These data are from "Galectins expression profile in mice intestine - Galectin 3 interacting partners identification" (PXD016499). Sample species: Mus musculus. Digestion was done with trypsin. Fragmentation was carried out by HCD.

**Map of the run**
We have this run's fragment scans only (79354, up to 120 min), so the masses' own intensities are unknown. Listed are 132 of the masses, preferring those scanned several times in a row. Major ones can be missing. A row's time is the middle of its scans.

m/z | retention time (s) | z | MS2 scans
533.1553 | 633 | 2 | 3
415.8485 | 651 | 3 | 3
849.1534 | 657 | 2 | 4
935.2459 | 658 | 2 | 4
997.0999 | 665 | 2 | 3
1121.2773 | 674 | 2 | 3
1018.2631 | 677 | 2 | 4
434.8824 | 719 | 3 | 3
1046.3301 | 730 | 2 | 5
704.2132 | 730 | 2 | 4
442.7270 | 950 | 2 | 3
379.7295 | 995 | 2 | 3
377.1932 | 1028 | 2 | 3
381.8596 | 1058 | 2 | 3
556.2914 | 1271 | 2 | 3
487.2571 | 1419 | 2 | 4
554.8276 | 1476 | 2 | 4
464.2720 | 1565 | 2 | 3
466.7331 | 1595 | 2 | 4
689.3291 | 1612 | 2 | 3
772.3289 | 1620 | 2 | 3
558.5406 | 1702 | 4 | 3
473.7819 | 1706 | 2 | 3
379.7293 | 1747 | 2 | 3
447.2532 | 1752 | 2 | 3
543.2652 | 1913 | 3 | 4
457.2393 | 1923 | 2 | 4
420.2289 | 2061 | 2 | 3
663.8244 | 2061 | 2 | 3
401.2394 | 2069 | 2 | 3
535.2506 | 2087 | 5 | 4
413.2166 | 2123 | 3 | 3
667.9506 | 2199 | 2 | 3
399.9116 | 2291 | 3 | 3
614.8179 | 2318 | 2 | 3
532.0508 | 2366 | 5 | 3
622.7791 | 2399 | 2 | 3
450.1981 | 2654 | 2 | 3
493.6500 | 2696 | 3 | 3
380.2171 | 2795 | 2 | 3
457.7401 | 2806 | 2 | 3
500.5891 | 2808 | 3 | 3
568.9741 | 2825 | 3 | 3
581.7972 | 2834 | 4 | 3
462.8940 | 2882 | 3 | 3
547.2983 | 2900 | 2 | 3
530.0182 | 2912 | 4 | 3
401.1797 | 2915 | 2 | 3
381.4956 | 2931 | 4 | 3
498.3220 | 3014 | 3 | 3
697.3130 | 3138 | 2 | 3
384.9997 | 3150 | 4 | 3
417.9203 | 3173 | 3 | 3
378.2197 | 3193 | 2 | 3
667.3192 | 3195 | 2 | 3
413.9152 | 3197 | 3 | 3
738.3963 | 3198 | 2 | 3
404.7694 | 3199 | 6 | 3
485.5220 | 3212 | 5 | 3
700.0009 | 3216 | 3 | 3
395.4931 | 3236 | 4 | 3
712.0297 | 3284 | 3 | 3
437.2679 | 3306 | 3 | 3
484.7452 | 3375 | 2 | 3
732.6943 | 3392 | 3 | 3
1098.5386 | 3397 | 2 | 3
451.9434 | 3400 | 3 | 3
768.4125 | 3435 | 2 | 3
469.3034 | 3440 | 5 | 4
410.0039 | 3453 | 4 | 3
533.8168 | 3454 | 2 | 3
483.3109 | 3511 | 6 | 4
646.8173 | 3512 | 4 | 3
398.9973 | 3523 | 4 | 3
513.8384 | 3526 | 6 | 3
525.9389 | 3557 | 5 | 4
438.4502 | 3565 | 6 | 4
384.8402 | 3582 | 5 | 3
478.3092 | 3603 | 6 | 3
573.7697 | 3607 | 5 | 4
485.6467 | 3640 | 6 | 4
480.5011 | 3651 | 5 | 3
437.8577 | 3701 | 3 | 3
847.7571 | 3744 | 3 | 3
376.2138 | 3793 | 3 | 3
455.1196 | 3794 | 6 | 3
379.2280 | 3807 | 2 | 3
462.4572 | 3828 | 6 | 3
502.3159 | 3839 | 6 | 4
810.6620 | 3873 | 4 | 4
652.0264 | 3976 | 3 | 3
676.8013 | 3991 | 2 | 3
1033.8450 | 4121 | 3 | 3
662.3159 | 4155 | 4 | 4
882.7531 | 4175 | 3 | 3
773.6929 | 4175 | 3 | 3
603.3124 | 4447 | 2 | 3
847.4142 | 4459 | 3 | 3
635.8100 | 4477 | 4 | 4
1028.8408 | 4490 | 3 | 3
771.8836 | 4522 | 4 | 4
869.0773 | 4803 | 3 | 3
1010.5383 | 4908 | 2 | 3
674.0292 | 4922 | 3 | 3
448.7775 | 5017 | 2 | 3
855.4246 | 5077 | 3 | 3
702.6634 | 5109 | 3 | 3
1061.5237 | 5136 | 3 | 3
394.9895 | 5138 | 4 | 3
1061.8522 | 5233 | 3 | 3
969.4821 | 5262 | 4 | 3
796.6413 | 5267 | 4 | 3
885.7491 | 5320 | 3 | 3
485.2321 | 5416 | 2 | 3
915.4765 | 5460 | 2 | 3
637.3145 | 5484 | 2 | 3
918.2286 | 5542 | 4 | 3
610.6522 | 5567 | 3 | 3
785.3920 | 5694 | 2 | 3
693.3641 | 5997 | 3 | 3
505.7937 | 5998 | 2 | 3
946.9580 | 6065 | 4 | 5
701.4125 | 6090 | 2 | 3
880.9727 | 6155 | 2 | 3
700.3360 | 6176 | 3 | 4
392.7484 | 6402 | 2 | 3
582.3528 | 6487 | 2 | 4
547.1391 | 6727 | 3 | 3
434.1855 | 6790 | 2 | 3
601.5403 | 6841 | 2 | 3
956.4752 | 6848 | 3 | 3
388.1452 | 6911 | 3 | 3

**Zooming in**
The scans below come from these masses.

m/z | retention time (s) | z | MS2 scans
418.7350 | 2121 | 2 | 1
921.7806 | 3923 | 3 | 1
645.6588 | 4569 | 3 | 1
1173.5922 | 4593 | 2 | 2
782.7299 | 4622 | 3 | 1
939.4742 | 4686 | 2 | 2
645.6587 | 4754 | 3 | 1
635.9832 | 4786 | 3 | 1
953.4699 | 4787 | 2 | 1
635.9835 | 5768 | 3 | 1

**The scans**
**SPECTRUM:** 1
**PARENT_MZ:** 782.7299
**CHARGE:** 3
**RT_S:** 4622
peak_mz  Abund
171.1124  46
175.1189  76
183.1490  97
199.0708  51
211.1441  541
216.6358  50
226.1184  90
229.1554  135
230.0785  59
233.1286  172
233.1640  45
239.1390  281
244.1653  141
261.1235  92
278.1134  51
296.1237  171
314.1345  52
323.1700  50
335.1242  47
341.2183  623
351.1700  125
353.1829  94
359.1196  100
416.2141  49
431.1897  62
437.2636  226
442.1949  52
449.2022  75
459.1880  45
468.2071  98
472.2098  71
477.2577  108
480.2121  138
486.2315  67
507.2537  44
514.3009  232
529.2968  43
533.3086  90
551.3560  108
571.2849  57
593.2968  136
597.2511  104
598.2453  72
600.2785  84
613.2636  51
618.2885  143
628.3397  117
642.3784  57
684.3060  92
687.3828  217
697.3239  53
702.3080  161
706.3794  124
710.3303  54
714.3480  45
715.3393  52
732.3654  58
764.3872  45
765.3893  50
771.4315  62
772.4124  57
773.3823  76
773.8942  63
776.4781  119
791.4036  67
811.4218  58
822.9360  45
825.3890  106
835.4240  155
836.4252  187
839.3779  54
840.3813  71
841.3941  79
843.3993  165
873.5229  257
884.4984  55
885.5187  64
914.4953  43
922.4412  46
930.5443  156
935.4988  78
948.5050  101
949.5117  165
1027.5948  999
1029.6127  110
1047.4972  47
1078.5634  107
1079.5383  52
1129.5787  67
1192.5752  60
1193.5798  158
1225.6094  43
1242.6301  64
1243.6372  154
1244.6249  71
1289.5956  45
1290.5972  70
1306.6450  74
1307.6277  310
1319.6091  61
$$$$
Ion assignments: 244.1653: y2; 341.2183: y3; 171.1124: y3++; 551.3560: y5; 776.4781: y7; 873.5229: y8; 437.2636: y8++; 930.5443: y9; 1027.5948: y10; 514.3009: y10++; 822.9360: y16++; 935.4988: y19++; 314.1345: b3; 702.3080: b7; 1319.6091: b13; 199.0708: b2-H2O; 296.1237: b3-H2O; 459.1880: b4-H2O; 613.2636: b6-H2O; 684.3060: b7-H2O; 226.1184: int PGA; 323.1700: int PPQ; 486.2315: int PYPGA; 533.3086: int PPQPL; 571.2849: int PGAPTF; 618.2885: int PTFGSQ
Top candidate: ESPYPGAPTFGSQPGPPQPLPPK, firm

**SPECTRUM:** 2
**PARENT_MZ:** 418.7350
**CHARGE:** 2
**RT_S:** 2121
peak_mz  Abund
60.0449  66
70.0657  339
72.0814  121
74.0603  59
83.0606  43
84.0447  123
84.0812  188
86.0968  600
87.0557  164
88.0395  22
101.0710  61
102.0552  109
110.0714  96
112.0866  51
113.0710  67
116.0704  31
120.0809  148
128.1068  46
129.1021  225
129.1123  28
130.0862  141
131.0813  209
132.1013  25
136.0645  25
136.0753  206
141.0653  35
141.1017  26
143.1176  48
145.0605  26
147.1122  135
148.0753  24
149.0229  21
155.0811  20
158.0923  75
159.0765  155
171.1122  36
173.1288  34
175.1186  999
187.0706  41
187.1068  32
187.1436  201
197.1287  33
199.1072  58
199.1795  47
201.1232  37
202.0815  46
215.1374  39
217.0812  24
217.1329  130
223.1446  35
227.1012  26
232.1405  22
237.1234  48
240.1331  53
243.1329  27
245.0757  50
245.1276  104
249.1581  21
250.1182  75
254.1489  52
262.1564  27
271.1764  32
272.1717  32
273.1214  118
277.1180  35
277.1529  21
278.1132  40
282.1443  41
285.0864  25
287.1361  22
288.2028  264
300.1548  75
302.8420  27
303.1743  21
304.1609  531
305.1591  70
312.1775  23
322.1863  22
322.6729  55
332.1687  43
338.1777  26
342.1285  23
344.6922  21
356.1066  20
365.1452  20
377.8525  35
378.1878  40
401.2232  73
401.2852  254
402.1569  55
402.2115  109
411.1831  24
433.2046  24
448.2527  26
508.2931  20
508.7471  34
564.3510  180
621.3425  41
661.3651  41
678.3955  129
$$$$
Ion assignments: 175.1186: y1; 288.2028: y2; 401.2852: y3; 564.3510: y4; 678.3955: y5; 159.0765: b2; 273.1214: b3; 158.0923: y1-NH3; 271.1764: y2-NH3; 661.3651: y5-NH3; 141.0653: b2-H2O; 131.0813: a2; 245.1276: a3; 365.1452: int SNY; 60.0449: immonium S; 86.0968: immonium L/I; 87.0557: immonium N; 112.0866: immonium R-NH3; 129.1123: immonium R; 136.0753: immonium Y
Top candidate: ASNYIIR, tentative

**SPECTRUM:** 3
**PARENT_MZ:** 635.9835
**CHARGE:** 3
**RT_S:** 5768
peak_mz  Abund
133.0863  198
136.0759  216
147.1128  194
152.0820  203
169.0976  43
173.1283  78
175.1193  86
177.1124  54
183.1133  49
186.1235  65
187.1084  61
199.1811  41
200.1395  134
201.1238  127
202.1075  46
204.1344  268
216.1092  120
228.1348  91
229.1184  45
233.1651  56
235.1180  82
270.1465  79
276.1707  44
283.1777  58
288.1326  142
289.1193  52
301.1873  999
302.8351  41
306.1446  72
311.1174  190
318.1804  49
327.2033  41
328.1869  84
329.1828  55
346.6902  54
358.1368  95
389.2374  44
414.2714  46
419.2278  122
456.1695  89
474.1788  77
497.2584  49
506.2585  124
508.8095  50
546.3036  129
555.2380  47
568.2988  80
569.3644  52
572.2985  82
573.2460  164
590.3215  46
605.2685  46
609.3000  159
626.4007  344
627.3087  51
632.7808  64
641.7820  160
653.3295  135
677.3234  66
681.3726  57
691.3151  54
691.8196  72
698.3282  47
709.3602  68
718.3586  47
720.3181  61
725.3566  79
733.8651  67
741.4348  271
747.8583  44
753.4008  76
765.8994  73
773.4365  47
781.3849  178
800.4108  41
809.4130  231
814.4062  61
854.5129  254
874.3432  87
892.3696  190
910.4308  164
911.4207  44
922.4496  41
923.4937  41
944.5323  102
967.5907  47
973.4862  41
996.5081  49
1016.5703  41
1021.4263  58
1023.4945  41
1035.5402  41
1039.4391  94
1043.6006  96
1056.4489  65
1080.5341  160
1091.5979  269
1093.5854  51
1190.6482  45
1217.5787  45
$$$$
Ion assignments: 147.1128: y1; 419.2278: y5; 506.2585: y6; 653.3295: y7; 781.3849: y9; 910.4308: y10; 1023.4945: y11; 1080.5341: y12; 1217.5787: y13; 609.3000: y13++; 709.3602: y15++; 765.8994: y16++; 809.4130: y17++; 572.2985: y18+++; 289.1193: b2; 996.5081: b9; 627.3087: b12++; 200.1395: y2-H2O; 201.1238: y2-NH3; 800.4108: y17-H2O++; 358.1368: b3-H2O; 288.1326: int AFS-H2O; 306.1446: int AFS; 136.0759: immonium Y
Top candidate: (fo)-YPSLSLHGIEGAFSGSGAK, fair

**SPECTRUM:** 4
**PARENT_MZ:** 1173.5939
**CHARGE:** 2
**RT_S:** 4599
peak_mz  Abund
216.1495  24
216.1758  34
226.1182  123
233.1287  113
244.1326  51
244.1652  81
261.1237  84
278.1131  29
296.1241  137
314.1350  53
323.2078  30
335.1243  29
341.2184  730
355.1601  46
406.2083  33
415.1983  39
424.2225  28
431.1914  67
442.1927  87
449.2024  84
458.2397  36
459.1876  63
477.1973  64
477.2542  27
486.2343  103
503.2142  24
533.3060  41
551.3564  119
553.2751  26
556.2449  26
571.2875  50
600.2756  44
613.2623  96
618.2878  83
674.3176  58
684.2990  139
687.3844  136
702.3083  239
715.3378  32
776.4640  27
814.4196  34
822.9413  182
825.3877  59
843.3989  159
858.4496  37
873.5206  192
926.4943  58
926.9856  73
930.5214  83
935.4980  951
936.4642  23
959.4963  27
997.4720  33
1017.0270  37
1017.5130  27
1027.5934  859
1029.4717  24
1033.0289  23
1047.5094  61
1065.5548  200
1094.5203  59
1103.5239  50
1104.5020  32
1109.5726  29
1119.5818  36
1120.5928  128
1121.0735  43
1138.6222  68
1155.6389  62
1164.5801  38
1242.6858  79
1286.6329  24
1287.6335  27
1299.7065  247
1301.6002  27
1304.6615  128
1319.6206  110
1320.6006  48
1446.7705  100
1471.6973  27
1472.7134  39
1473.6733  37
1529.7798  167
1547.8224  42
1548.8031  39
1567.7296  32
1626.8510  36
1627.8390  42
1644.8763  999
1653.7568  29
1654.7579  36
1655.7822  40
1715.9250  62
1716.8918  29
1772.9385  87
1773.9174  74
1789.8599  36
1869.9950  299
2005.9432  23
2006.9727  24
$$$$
Same neutral mass as scan 1, in a different charge state and at about the same time. Shared peaks include scan 1's y2, y3, y5, y7, y8, y10, y16++ and y19++.
Ion assignments: 244.1652: y2; 341.2184: y3; 551.3564: y5; 776.4640: y7; 873.5206: y8; 1027.5934: y10; 1242.6858: y12; 1299.7065: y13; 1446.7705: y14; 1547.8224: y15; 1644.8763: y16; 822.9413: y16++; 1715.9250: y17; 858.4496: y17++; 1772.9385: y18; 1869.9950: y19; 935.4980: y19++; 1017.0270: y20++; 1065.5548: y21++; 314.1350: b3; 477.1973: b4; 702.3083: b7; 1104.5020: b11; 1473.6733: b15; 323.2078: y3-H2O; 1138.6222: y11-NH3; 1626.8510: y16-H2O; 1627.8390: y16-NH3; 814.4196: y16-NH3++; 926.4943: y19-H2O++; 926.9856: y19-NH3++; 296.1241: b3-H2O; 459.1876: b4-H2O; 556.2449: b5-H2O; 613.2623: b6-H2O; 684.2990: b7-H2O; 1029.4717: b10-H2O; 449.2024: a4; 674.3176: a7; 1164.5801: prec-H2O++; 226.1182: int QP; 233.1287: int PY-CO; 261.1237: int PY; 415.1983: int PYPG; 424.2225: int PGAPT; 486.2343: int PYPGA; 533.3060: int PPQPL; 571.2875: int PGAPTF; 618.2878: int PTFGSQ
Top candidate: ESPYPGAPTFGSQPGPPQPLPPK, firm

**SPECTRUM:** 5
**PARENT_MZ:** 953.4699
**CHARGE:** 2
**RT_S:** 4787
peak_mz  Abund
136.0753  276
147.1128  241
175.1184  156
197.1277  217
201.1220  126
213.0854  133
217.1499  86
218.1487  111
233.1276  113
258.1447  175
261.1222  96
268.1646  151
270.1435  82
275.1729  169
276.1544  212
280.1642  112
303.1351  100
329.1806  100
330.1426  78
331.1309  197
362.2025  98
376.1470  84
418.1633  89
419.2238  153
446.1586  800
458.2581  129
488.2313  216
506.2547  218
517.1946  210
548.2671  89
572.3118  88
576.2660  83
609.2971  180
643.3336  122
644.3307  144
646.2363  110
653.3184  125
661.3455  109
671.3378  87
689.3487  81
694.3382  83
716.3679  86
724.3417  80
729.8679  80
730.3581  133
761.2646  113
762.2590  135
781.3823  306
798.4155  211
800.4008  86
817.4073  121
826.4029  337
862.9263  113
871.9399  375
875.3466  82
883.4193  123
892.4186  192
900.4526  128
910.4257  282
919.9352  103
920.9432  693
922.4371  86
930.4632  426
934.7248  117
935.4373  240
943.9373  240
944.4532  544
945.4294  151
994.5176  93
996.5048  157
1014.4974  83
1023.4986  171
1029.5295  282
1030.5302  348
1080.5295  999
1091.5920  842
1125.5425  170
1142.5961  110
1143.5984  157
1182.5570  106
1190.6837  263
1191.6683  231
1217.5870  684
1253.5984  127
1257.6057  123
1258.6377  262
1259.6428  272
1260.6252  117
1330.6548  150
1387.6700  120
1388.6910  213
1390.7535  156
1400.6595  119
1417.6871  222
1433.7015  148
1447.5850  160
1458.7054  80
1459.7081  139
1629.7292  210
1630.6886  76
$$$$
Ion assignments: 147.1128: y1; 218.1487: y2; 275.1729: y3; 362.2025: y4; 419.2238: y5; 506.2547: y6; 653.3184: y7; 781.3823: y9; 910.4257: y10; 1023.4986: y11; 1080.5295: y12; 1217.5870: y13; 609.2971: y13++; 1330.6548: y14; 1417.6871: y15; 871.9399: y18++; 261.1222: b2; 376.1470: b3; 576.2660: b5; 689.3487: b6; 826.4029: b7; 883.4193: b8; 996.5048: b9; 1125.5425: b10; 1182.5570: b11; 1253.5984: b12; 1400.6595: b13; 201.1220: y2-NH3; 258.1447: y3-NH3; 892.4186: y10-H2O; 862.9263: y18-H2O++; 671.3378: b6-H2O; 233.1276: a2; 548.2671: a5; 798.4155: a7; 944.4532: prec-H2O++; 136.0753: immonium Y
Top candidate: YPS(fo)LSLHGIEGAFSGSGAK, fair; YPSLS(fo)LHGIEGAFSGSGAK, speculative
Positional isomers that this scan does not fully resolve.

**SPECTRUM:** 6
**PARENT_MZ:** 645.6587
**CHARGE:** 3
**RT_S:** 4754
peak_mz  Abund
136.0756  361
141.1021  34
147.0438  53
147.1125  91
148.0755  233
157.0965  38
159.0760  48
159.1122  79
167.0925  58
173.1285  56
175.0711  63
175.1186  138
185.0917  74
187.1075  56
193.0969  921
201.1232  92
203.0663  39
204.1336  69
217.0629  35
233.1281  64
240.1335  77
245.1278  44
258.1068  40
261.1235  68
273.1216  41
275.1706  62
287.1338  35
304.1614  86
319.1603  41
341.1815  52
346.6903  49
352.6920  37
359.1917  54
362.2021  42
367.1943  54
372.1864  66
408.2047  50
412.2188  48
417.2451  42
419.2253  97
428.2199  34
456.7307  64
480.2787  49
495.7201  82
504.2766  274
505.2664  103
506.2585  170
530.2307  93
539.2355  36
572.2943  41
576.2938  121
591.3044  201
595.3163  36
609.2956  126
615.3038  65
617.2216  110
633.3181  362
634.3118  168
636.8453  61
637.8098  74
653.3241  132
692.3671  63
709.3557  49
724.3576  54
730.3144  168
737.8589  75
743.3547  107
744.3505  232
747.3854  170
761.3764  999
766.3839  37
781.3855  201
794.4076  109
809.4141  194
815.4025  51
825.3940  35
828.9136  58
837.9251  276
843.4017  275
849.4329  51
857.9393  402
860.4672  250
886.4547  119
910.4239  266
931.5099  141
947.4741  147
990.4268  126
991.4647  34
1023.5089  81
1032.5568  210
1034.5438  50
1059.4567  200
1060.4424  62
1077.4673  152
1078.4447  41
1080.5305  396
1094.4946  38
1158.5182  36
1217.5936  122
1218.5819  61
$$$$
Ion assignments: no ion series assigned
Top candidate: unknown

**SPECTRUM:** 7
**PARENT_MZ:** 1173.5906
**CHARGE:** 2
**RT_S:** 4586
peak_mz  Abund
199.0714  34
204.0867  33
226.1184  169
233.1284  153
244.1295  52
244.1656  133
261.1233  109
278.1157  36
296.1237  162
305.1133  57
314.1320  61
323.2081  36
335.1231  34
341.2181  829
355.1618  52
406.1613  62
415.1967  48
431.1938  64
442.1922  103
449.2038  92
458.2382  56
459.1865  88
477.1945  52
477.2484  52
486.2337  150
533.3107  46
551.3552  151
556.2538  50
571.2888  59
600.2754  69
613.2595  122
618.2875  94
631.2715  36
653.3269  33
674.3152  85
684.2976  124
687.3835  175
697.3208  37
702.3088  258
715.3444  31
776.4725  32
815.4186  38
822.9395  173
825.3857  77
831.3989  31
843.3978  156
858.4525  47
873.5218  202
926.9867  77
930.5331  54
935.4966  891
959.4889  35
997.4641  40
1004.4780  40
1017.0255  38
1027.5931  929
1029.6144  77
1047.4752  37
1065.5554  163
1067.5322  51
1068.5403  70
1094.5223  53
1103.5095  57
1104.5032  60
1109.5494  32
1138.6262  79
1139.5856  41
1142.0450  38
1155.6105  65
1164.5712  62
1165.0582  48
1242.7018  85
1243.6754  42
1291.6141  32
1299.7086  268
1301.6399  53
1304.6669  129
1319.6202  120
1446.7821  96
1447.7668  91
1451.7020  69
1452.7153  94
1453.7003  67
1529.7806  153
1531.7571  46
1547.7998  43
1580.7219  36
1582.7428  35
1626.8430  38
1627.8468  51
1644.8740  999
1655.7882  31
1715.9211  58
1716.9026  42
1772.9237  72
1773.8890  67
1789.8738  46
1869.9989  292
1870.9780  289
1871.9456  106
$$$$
The same neutral mass as scan 1, in a different charge state. Shared peaks include scan 1's y3, y5, y7, y8, y9, y10, y16++ and y19++.
Ion assignments: 244.1656: y2; 341.2181: y3; 551.3552: y5; 776.4725: y7; 873.5218: y8; 930.5331: y9; 1027.5931: y10; 1242.7018: y12; 1299.7086: y13; 1446.7821: y14; 1547.7998: y15; 1644.8740: y16; 822.9395: y16++; 1715.9211: y17; 858.4525: y17++; 1772.9237: y18; 1869.9989: y19; 935.4966: y19++; 1017.0255: y20++; 1065.5554: y21++; 314.1320: b3; 477.1945: b4; 631.2715: b6; 702.3088: b7; 1047.4752: b10; 1104.5032: b11; 323.2081: y3-H2O; 1138.6262: y11-NH3; 1626.8430: y16-H2O; 1627.8468: y16-NH3; 926.9867: y19-NH3++; 199.0714: b2-H2O; 296.1237: b3-H2O; 459.1865: b4-H2O; 613.2595: b6-H2O; 684.2976: b7-H2O; 449.2038: a4; 674.3152: a7; 1164.5712: prec-H2O++; 1165.0582: prec-NH3++; 226.1184: int QP; 233.1284: int PY-CO; 261.1233: int PY; 415.1967: int PYPG; 477.2484: int PGPPQ; 486.2337: int PYPGA; 533.3107: int PPQPL; 571.2888: int PGAPTF; 618.2875: int PTFGSQ
Top candidate: ESPYPGAPTFGSQPGPPQPLPPK, firm

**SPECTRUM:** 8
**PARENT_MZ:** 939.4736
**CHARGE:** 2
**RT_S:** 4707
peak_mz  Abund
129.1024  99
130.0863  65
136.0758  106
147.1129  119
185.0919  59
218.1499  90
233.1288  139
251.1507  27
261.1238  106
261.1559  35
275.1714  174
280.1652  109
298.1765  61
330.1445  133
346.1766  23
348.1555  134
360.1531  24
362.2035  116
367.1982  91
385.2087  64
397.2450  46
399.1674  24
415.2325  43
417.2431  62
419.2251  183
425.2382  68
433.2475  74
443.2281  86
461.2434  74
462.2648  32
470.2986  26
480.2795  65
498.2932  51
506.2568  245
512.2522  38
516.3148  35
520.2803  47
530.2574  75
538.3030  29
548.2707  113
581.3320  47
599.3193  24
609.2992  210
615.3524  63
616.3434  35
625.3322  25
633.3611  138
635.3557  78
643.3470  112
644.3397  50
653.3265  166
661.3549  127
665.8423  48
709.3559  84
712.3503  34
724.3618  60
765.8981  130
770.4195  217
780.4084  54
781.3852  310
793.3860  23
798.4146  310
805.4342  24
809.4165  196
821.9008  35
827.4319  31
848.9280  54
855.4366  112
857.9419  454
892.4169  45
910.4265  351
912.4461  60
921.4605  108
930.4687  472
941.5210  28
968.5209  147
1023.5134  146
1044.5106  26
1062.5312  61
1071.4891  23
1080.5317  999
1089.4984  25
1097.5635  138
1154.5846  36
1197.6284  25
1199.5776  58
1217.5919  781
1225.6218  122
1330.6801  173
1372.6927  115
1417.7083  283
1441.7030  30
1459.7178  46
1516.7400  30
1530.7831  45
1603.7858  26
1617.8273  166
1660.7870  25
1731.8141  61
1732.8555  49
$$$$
Ion assignments: 147.1129: y1; 218.1499: y2; 275.1714: y3; 362.2035: y4; 419.2251: y5; 506.2568: y6; 653.3265: y7; 724.3618: y8; 781.3852: y9; 910.4265: y10; 1023.5134: y11; 1080.5317: y12; 1217.5919: y13; 609.2992: y13++; 1330.6801: y14; 665.8423: y14++; 1417.7083: y15; 709.3559: y15++; 1530.7831: y16; 765.8981: y16++; 1617.8273: y17; 809.4165: y17++; 857.9419: y18++; 261.1238: b2; 348.1555: b3; 461.2434: b4; 548.2707: b5; 661.3549: b6; 798.4146: b7; 855.4366: b8; 968.5209: b9; 1097.5635: b10; 1154.5846: b11; 1225.6218: b12; 1372.6927: b13; 1459.7178: b14; 1516.7400: b15; 1603.7858: b16; 1660.7870: b17; 129.1024: y1-H2O; 130.0863: y1-NH3; 892.4169: y10-H2O; 1062.5312: y12-H2O; 1199.5776: y13-H2O; 330.1445: b3-H2O; 443.2281: b4-H2O; 530.2574: b5-H2O; 643.3470: b6-H2O; 780.4084: b7-H2O; 1441.7030: b14-H2O; 793.3860: b16-H2O++; 821.9008: b17-H2O++; 233.1288: a2; 433.2475: a4; 520.2803: a5; 633.3611: a6; 770.4195: a7; 1197.6284: a12; 930.4687: prec-H2O++; 185.0919: int PS; 251.1507: int LH; 280.1652: int PSL-H2O; 298.1765: int PSL; 385.2087: int PSLS; 498.2932: int PSLSL; 635.3557: int PSLSLH; 136.0758: immonium Y
Top candidate: YPSLSLHGIEGAFSGSGAK, firm

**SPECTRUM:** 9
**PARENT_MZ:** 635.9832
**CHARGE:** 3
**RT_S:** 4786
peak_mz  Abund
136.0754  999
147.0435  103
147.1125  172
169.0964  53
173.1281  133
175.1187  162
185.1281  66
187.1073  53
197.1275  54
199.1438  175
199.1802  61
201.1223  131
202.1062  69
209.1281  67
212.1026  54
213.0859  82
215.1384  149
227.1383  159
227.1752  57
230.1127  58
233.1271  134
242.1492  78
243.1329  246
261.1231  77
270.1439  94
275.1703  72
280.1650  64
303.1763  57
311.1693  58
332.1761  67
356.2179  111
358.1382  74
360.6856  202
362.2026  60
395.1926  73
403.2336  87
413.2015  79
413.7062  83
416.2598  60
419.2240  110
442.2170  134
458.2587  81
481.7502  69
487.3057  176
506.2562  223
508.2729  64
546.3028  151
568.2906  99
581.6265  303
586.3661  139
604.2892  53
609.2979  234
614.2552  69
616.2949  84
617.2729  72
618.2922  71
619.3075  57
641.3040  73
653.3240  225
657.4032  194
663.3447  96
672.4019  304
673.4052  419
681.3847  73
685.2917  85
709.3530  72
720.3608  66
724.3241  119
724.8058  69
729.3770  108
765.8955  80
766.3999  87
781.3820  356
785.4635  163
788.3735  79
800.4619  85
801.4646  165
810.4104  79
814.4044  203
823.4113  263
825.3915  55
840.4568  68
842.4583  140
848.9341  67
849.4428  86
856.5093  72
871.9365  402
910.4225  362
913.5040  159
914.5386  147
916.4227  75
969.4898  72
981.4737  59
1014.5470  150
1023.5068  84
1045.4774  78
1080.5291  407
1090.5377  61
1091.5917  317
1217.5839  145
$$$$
Relative to scan 8, this peptide measures about 28.00 Da heavier. Recurring here: scan 8's y9, y10, y11, y12, y13, y13++, y15++ and y16++. Moved by the same mass, divided by the ion's charge: that scan's y17++ to 823.4113, y18++ to 871.9365.
Ion assignments: 147.1125: y1; 275.1703: y3; 362.2026: y4; 419.2240: y5; 506.2562: y6; 653.3240: y7; 781.3820: y9; 910.4225: y10; 1023.5068: y11; 1080.5291: y12; 1217.5839: y13; 609.2979: y13++; 709.3530: y15++; 765.8955: y16++; 823.4113: y17++; 871.9365: y18++; 581.6265: y18+++; 261.1231: b2; 413.7062: b7++; 442.2170: b8++; 201.1223: y2-NH3; 814.4044: y17-H2O++; 358.1382: b3-H2O; 233.1271: a2; 413.2015: int PS(fo)LS; 663.3447: int PS(fo)LSLH; 136.0754: immonium Y; 766.3999: y16++ M+1
Top candidate: YPS(fo)LSLHGIEGAFSGSGAK, good

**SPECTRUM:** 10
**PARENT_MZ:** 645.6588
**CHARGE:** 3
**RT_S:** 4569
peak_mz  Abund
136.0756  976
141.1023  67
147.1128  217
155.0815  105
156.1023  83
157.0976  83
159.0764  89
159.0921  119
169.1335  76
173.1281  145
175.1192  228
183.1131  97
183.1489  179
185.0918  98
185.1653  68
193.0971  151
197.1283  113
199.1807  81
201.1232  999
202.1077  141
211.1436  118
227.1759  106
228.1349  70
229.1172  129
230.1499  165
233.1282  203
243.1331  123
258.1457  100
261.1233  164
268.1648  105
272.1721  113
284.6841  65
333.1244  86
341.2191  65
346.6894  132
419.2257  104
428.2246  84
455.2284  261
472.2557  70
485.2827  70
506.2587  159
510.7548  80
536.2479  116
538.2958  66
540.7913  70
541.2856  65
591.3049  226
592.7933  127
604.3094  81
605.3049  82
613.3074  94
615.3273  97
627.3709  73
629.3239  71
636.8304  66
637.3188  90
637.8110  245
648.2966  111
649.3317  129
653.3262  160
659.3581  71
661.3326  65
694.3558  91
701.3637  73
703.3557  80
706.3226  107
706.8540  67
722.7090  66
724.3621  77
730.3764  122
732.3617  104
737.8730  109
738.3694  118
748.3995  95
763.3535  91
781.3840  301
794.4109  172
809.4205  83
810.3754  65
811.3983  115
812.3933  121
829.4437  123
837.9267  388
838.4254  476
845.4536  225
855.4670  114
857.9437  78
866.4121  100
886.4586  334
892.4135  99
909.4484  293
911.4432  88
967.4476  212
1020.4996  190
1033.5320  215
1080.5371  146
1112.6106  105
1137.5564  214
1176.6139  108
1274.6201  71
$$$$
Against scan 8, this peptide measures about 57.02 Da heavier. The peaks in common include that scan's b2, y1, y5, y6, y7, y8 and y9. Moved by the same mass, divided by the ion's charge: scan 8's y10 to 967.4476, y11 to 1080.5371, y12 to 1137.5564, y13 to 1274.6201, y13++ to 637.8110.
Ion assignments: 147.1128: y1; 419.2257: y5; 506.2587: y6; 653.3262: y7; 724.3621: y8; 781.3840: y9; 967.4476: y10; 1080.5371: y11; 1137.5564: y12; 1274.6201: y13; 637.8110: y13++; 694.3558: y14++; 737.8730: y15++; 794.4109: y16++; 837.9267: y17++; 886.4586: y18++; 591.3049: y18+++; 261.1233: b2; 428.2246: b8++; 201.1232: y2-NH3; 258.1457: y3-NH3; 233.1282: a2; 136.0756: immonium Y; 738.3694: y15++ M+1; 838.4254: y17++ M+1
Top candidate: YPSLSLHGIE(cam)GAFSGSGAK, fair; YPSLSLH(cam)GIEGAFSGSGAK, speculative
Positional isomers that this scan does not fully resolve.

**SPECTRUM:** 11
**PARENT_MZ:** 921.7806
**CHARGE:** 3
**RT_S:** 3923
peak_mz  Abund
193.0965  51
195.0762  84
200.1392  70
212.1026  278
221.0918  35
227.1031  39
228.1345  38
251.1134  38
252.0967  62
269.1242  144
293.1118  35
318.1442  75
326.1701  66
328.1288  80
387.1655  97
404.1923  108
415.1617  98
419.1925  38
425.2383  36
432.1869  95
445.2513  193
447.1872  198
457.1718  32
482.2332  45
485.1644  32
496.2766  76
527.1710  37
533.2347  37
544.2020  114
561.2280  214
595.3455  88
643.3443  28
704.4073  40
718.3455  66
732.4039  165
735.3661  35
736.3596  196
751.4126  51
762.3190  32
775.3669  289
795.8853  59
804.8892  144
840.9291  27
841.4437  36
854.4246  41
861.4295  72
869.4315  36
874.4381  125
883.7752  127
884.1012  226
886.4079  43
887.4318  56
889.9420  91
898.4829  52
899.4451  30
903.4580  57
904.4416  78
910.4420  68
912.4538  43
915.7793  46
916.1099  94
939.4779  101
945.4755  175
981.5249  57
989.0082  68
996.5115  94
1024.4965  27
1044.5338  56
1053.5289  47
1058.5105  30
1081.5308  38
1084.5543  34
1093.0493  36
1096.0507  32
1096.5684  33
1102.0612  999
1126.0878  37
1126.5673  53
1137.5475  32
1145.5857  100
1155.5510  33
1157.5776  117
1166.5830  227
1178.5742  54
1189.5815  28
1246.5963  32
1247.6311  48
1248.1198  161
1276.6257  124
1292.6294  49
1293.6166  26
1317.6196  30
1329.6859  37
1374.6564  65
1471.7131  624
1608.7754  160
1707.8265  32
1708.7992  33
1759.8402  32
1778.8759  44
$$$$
Ion assignments: 445.2513: y4; 718.3455: y7; 775.3669: y8; 874.4381: y9; 945.4755: y10; 1044.5338: y11; 1145.5857: y12; 1317.6196: y14; 1374.6564: y15; 1471.7131: y16; 736.3596: y16++; 1608.7754: y17; 804.8892: y17++; 1707.8265: y18; 854.4246: y18++; 1778.8759: y19; 889.9420: y19++; 939.4779: y20++; 989.0082: y21++; 1053.5289: y22++; 1102.0612: y23++; 1166.5830: y24++; 1248.1198: y25++; 1276.6257: y26++; 212.1026: b2; 269.1242: b3; 432.1869: b4; 561.2280: b5; 1155.5510: b11; 1292.6294: b12; 795.8853: y17-H2O++; 1093.0493: y23-H2O++; 1157.5776: y24-H2O++; 195.0762: b2-NH3; 251.1134: b3-H2O; 252.0967: b3-NH3; 415.1617: b4-NH3; 544.2020: b5-NH3; 1137.5475: b11-H2O; 404.1923: a4; 533.2347: a5; 915.7793: prec-H2O+++; 916.1099: prec-NH3+++; 193.0965: int GY-CO; 221.0918: int GY; 227.1031: int EP; 228.1345: int AVG; 293.1118: int YE; 318.1442: int PGY; 326.1701: int PEV; 425.2383: int PEVV; 447.1872: int PGYE; 496.2766: int PEVVA; 595.3455: int PEVVAV
Top candidate: NPGYEPEVVAVHPGGDTVAVGGTDGNVR, firm

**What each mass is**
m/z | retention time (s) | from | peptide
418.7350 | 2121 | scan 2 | ASNYIIR (uncertain)
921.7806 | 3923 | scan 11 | NPGYEPEVVAVHPGGDTVAVGGTDGNVR
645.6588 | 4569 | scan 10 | YPSLSLHGIE(cam)GAFSGSGAK (site uncertain)
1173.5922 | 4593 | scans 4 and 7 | ESPYPGAPTFGSQPGPPQPLPPK
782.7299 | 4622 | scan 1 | ESPYPGAPTFGSQPGPPQPLPPK
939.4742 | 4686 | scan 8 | YPSLSLHGIEGAFSGSGAK
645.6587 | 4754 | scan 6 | no label
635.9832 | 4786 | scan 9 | YPS(fo)LSLHGIEGAFSGSGAK
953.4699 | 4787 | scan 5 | YPS(fo)LSLHGIEGAFSGSGAK (site uncertain)
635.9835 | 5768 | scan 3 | (fo)-YPSLSLHGIEGAFSGSGAK (uncertain)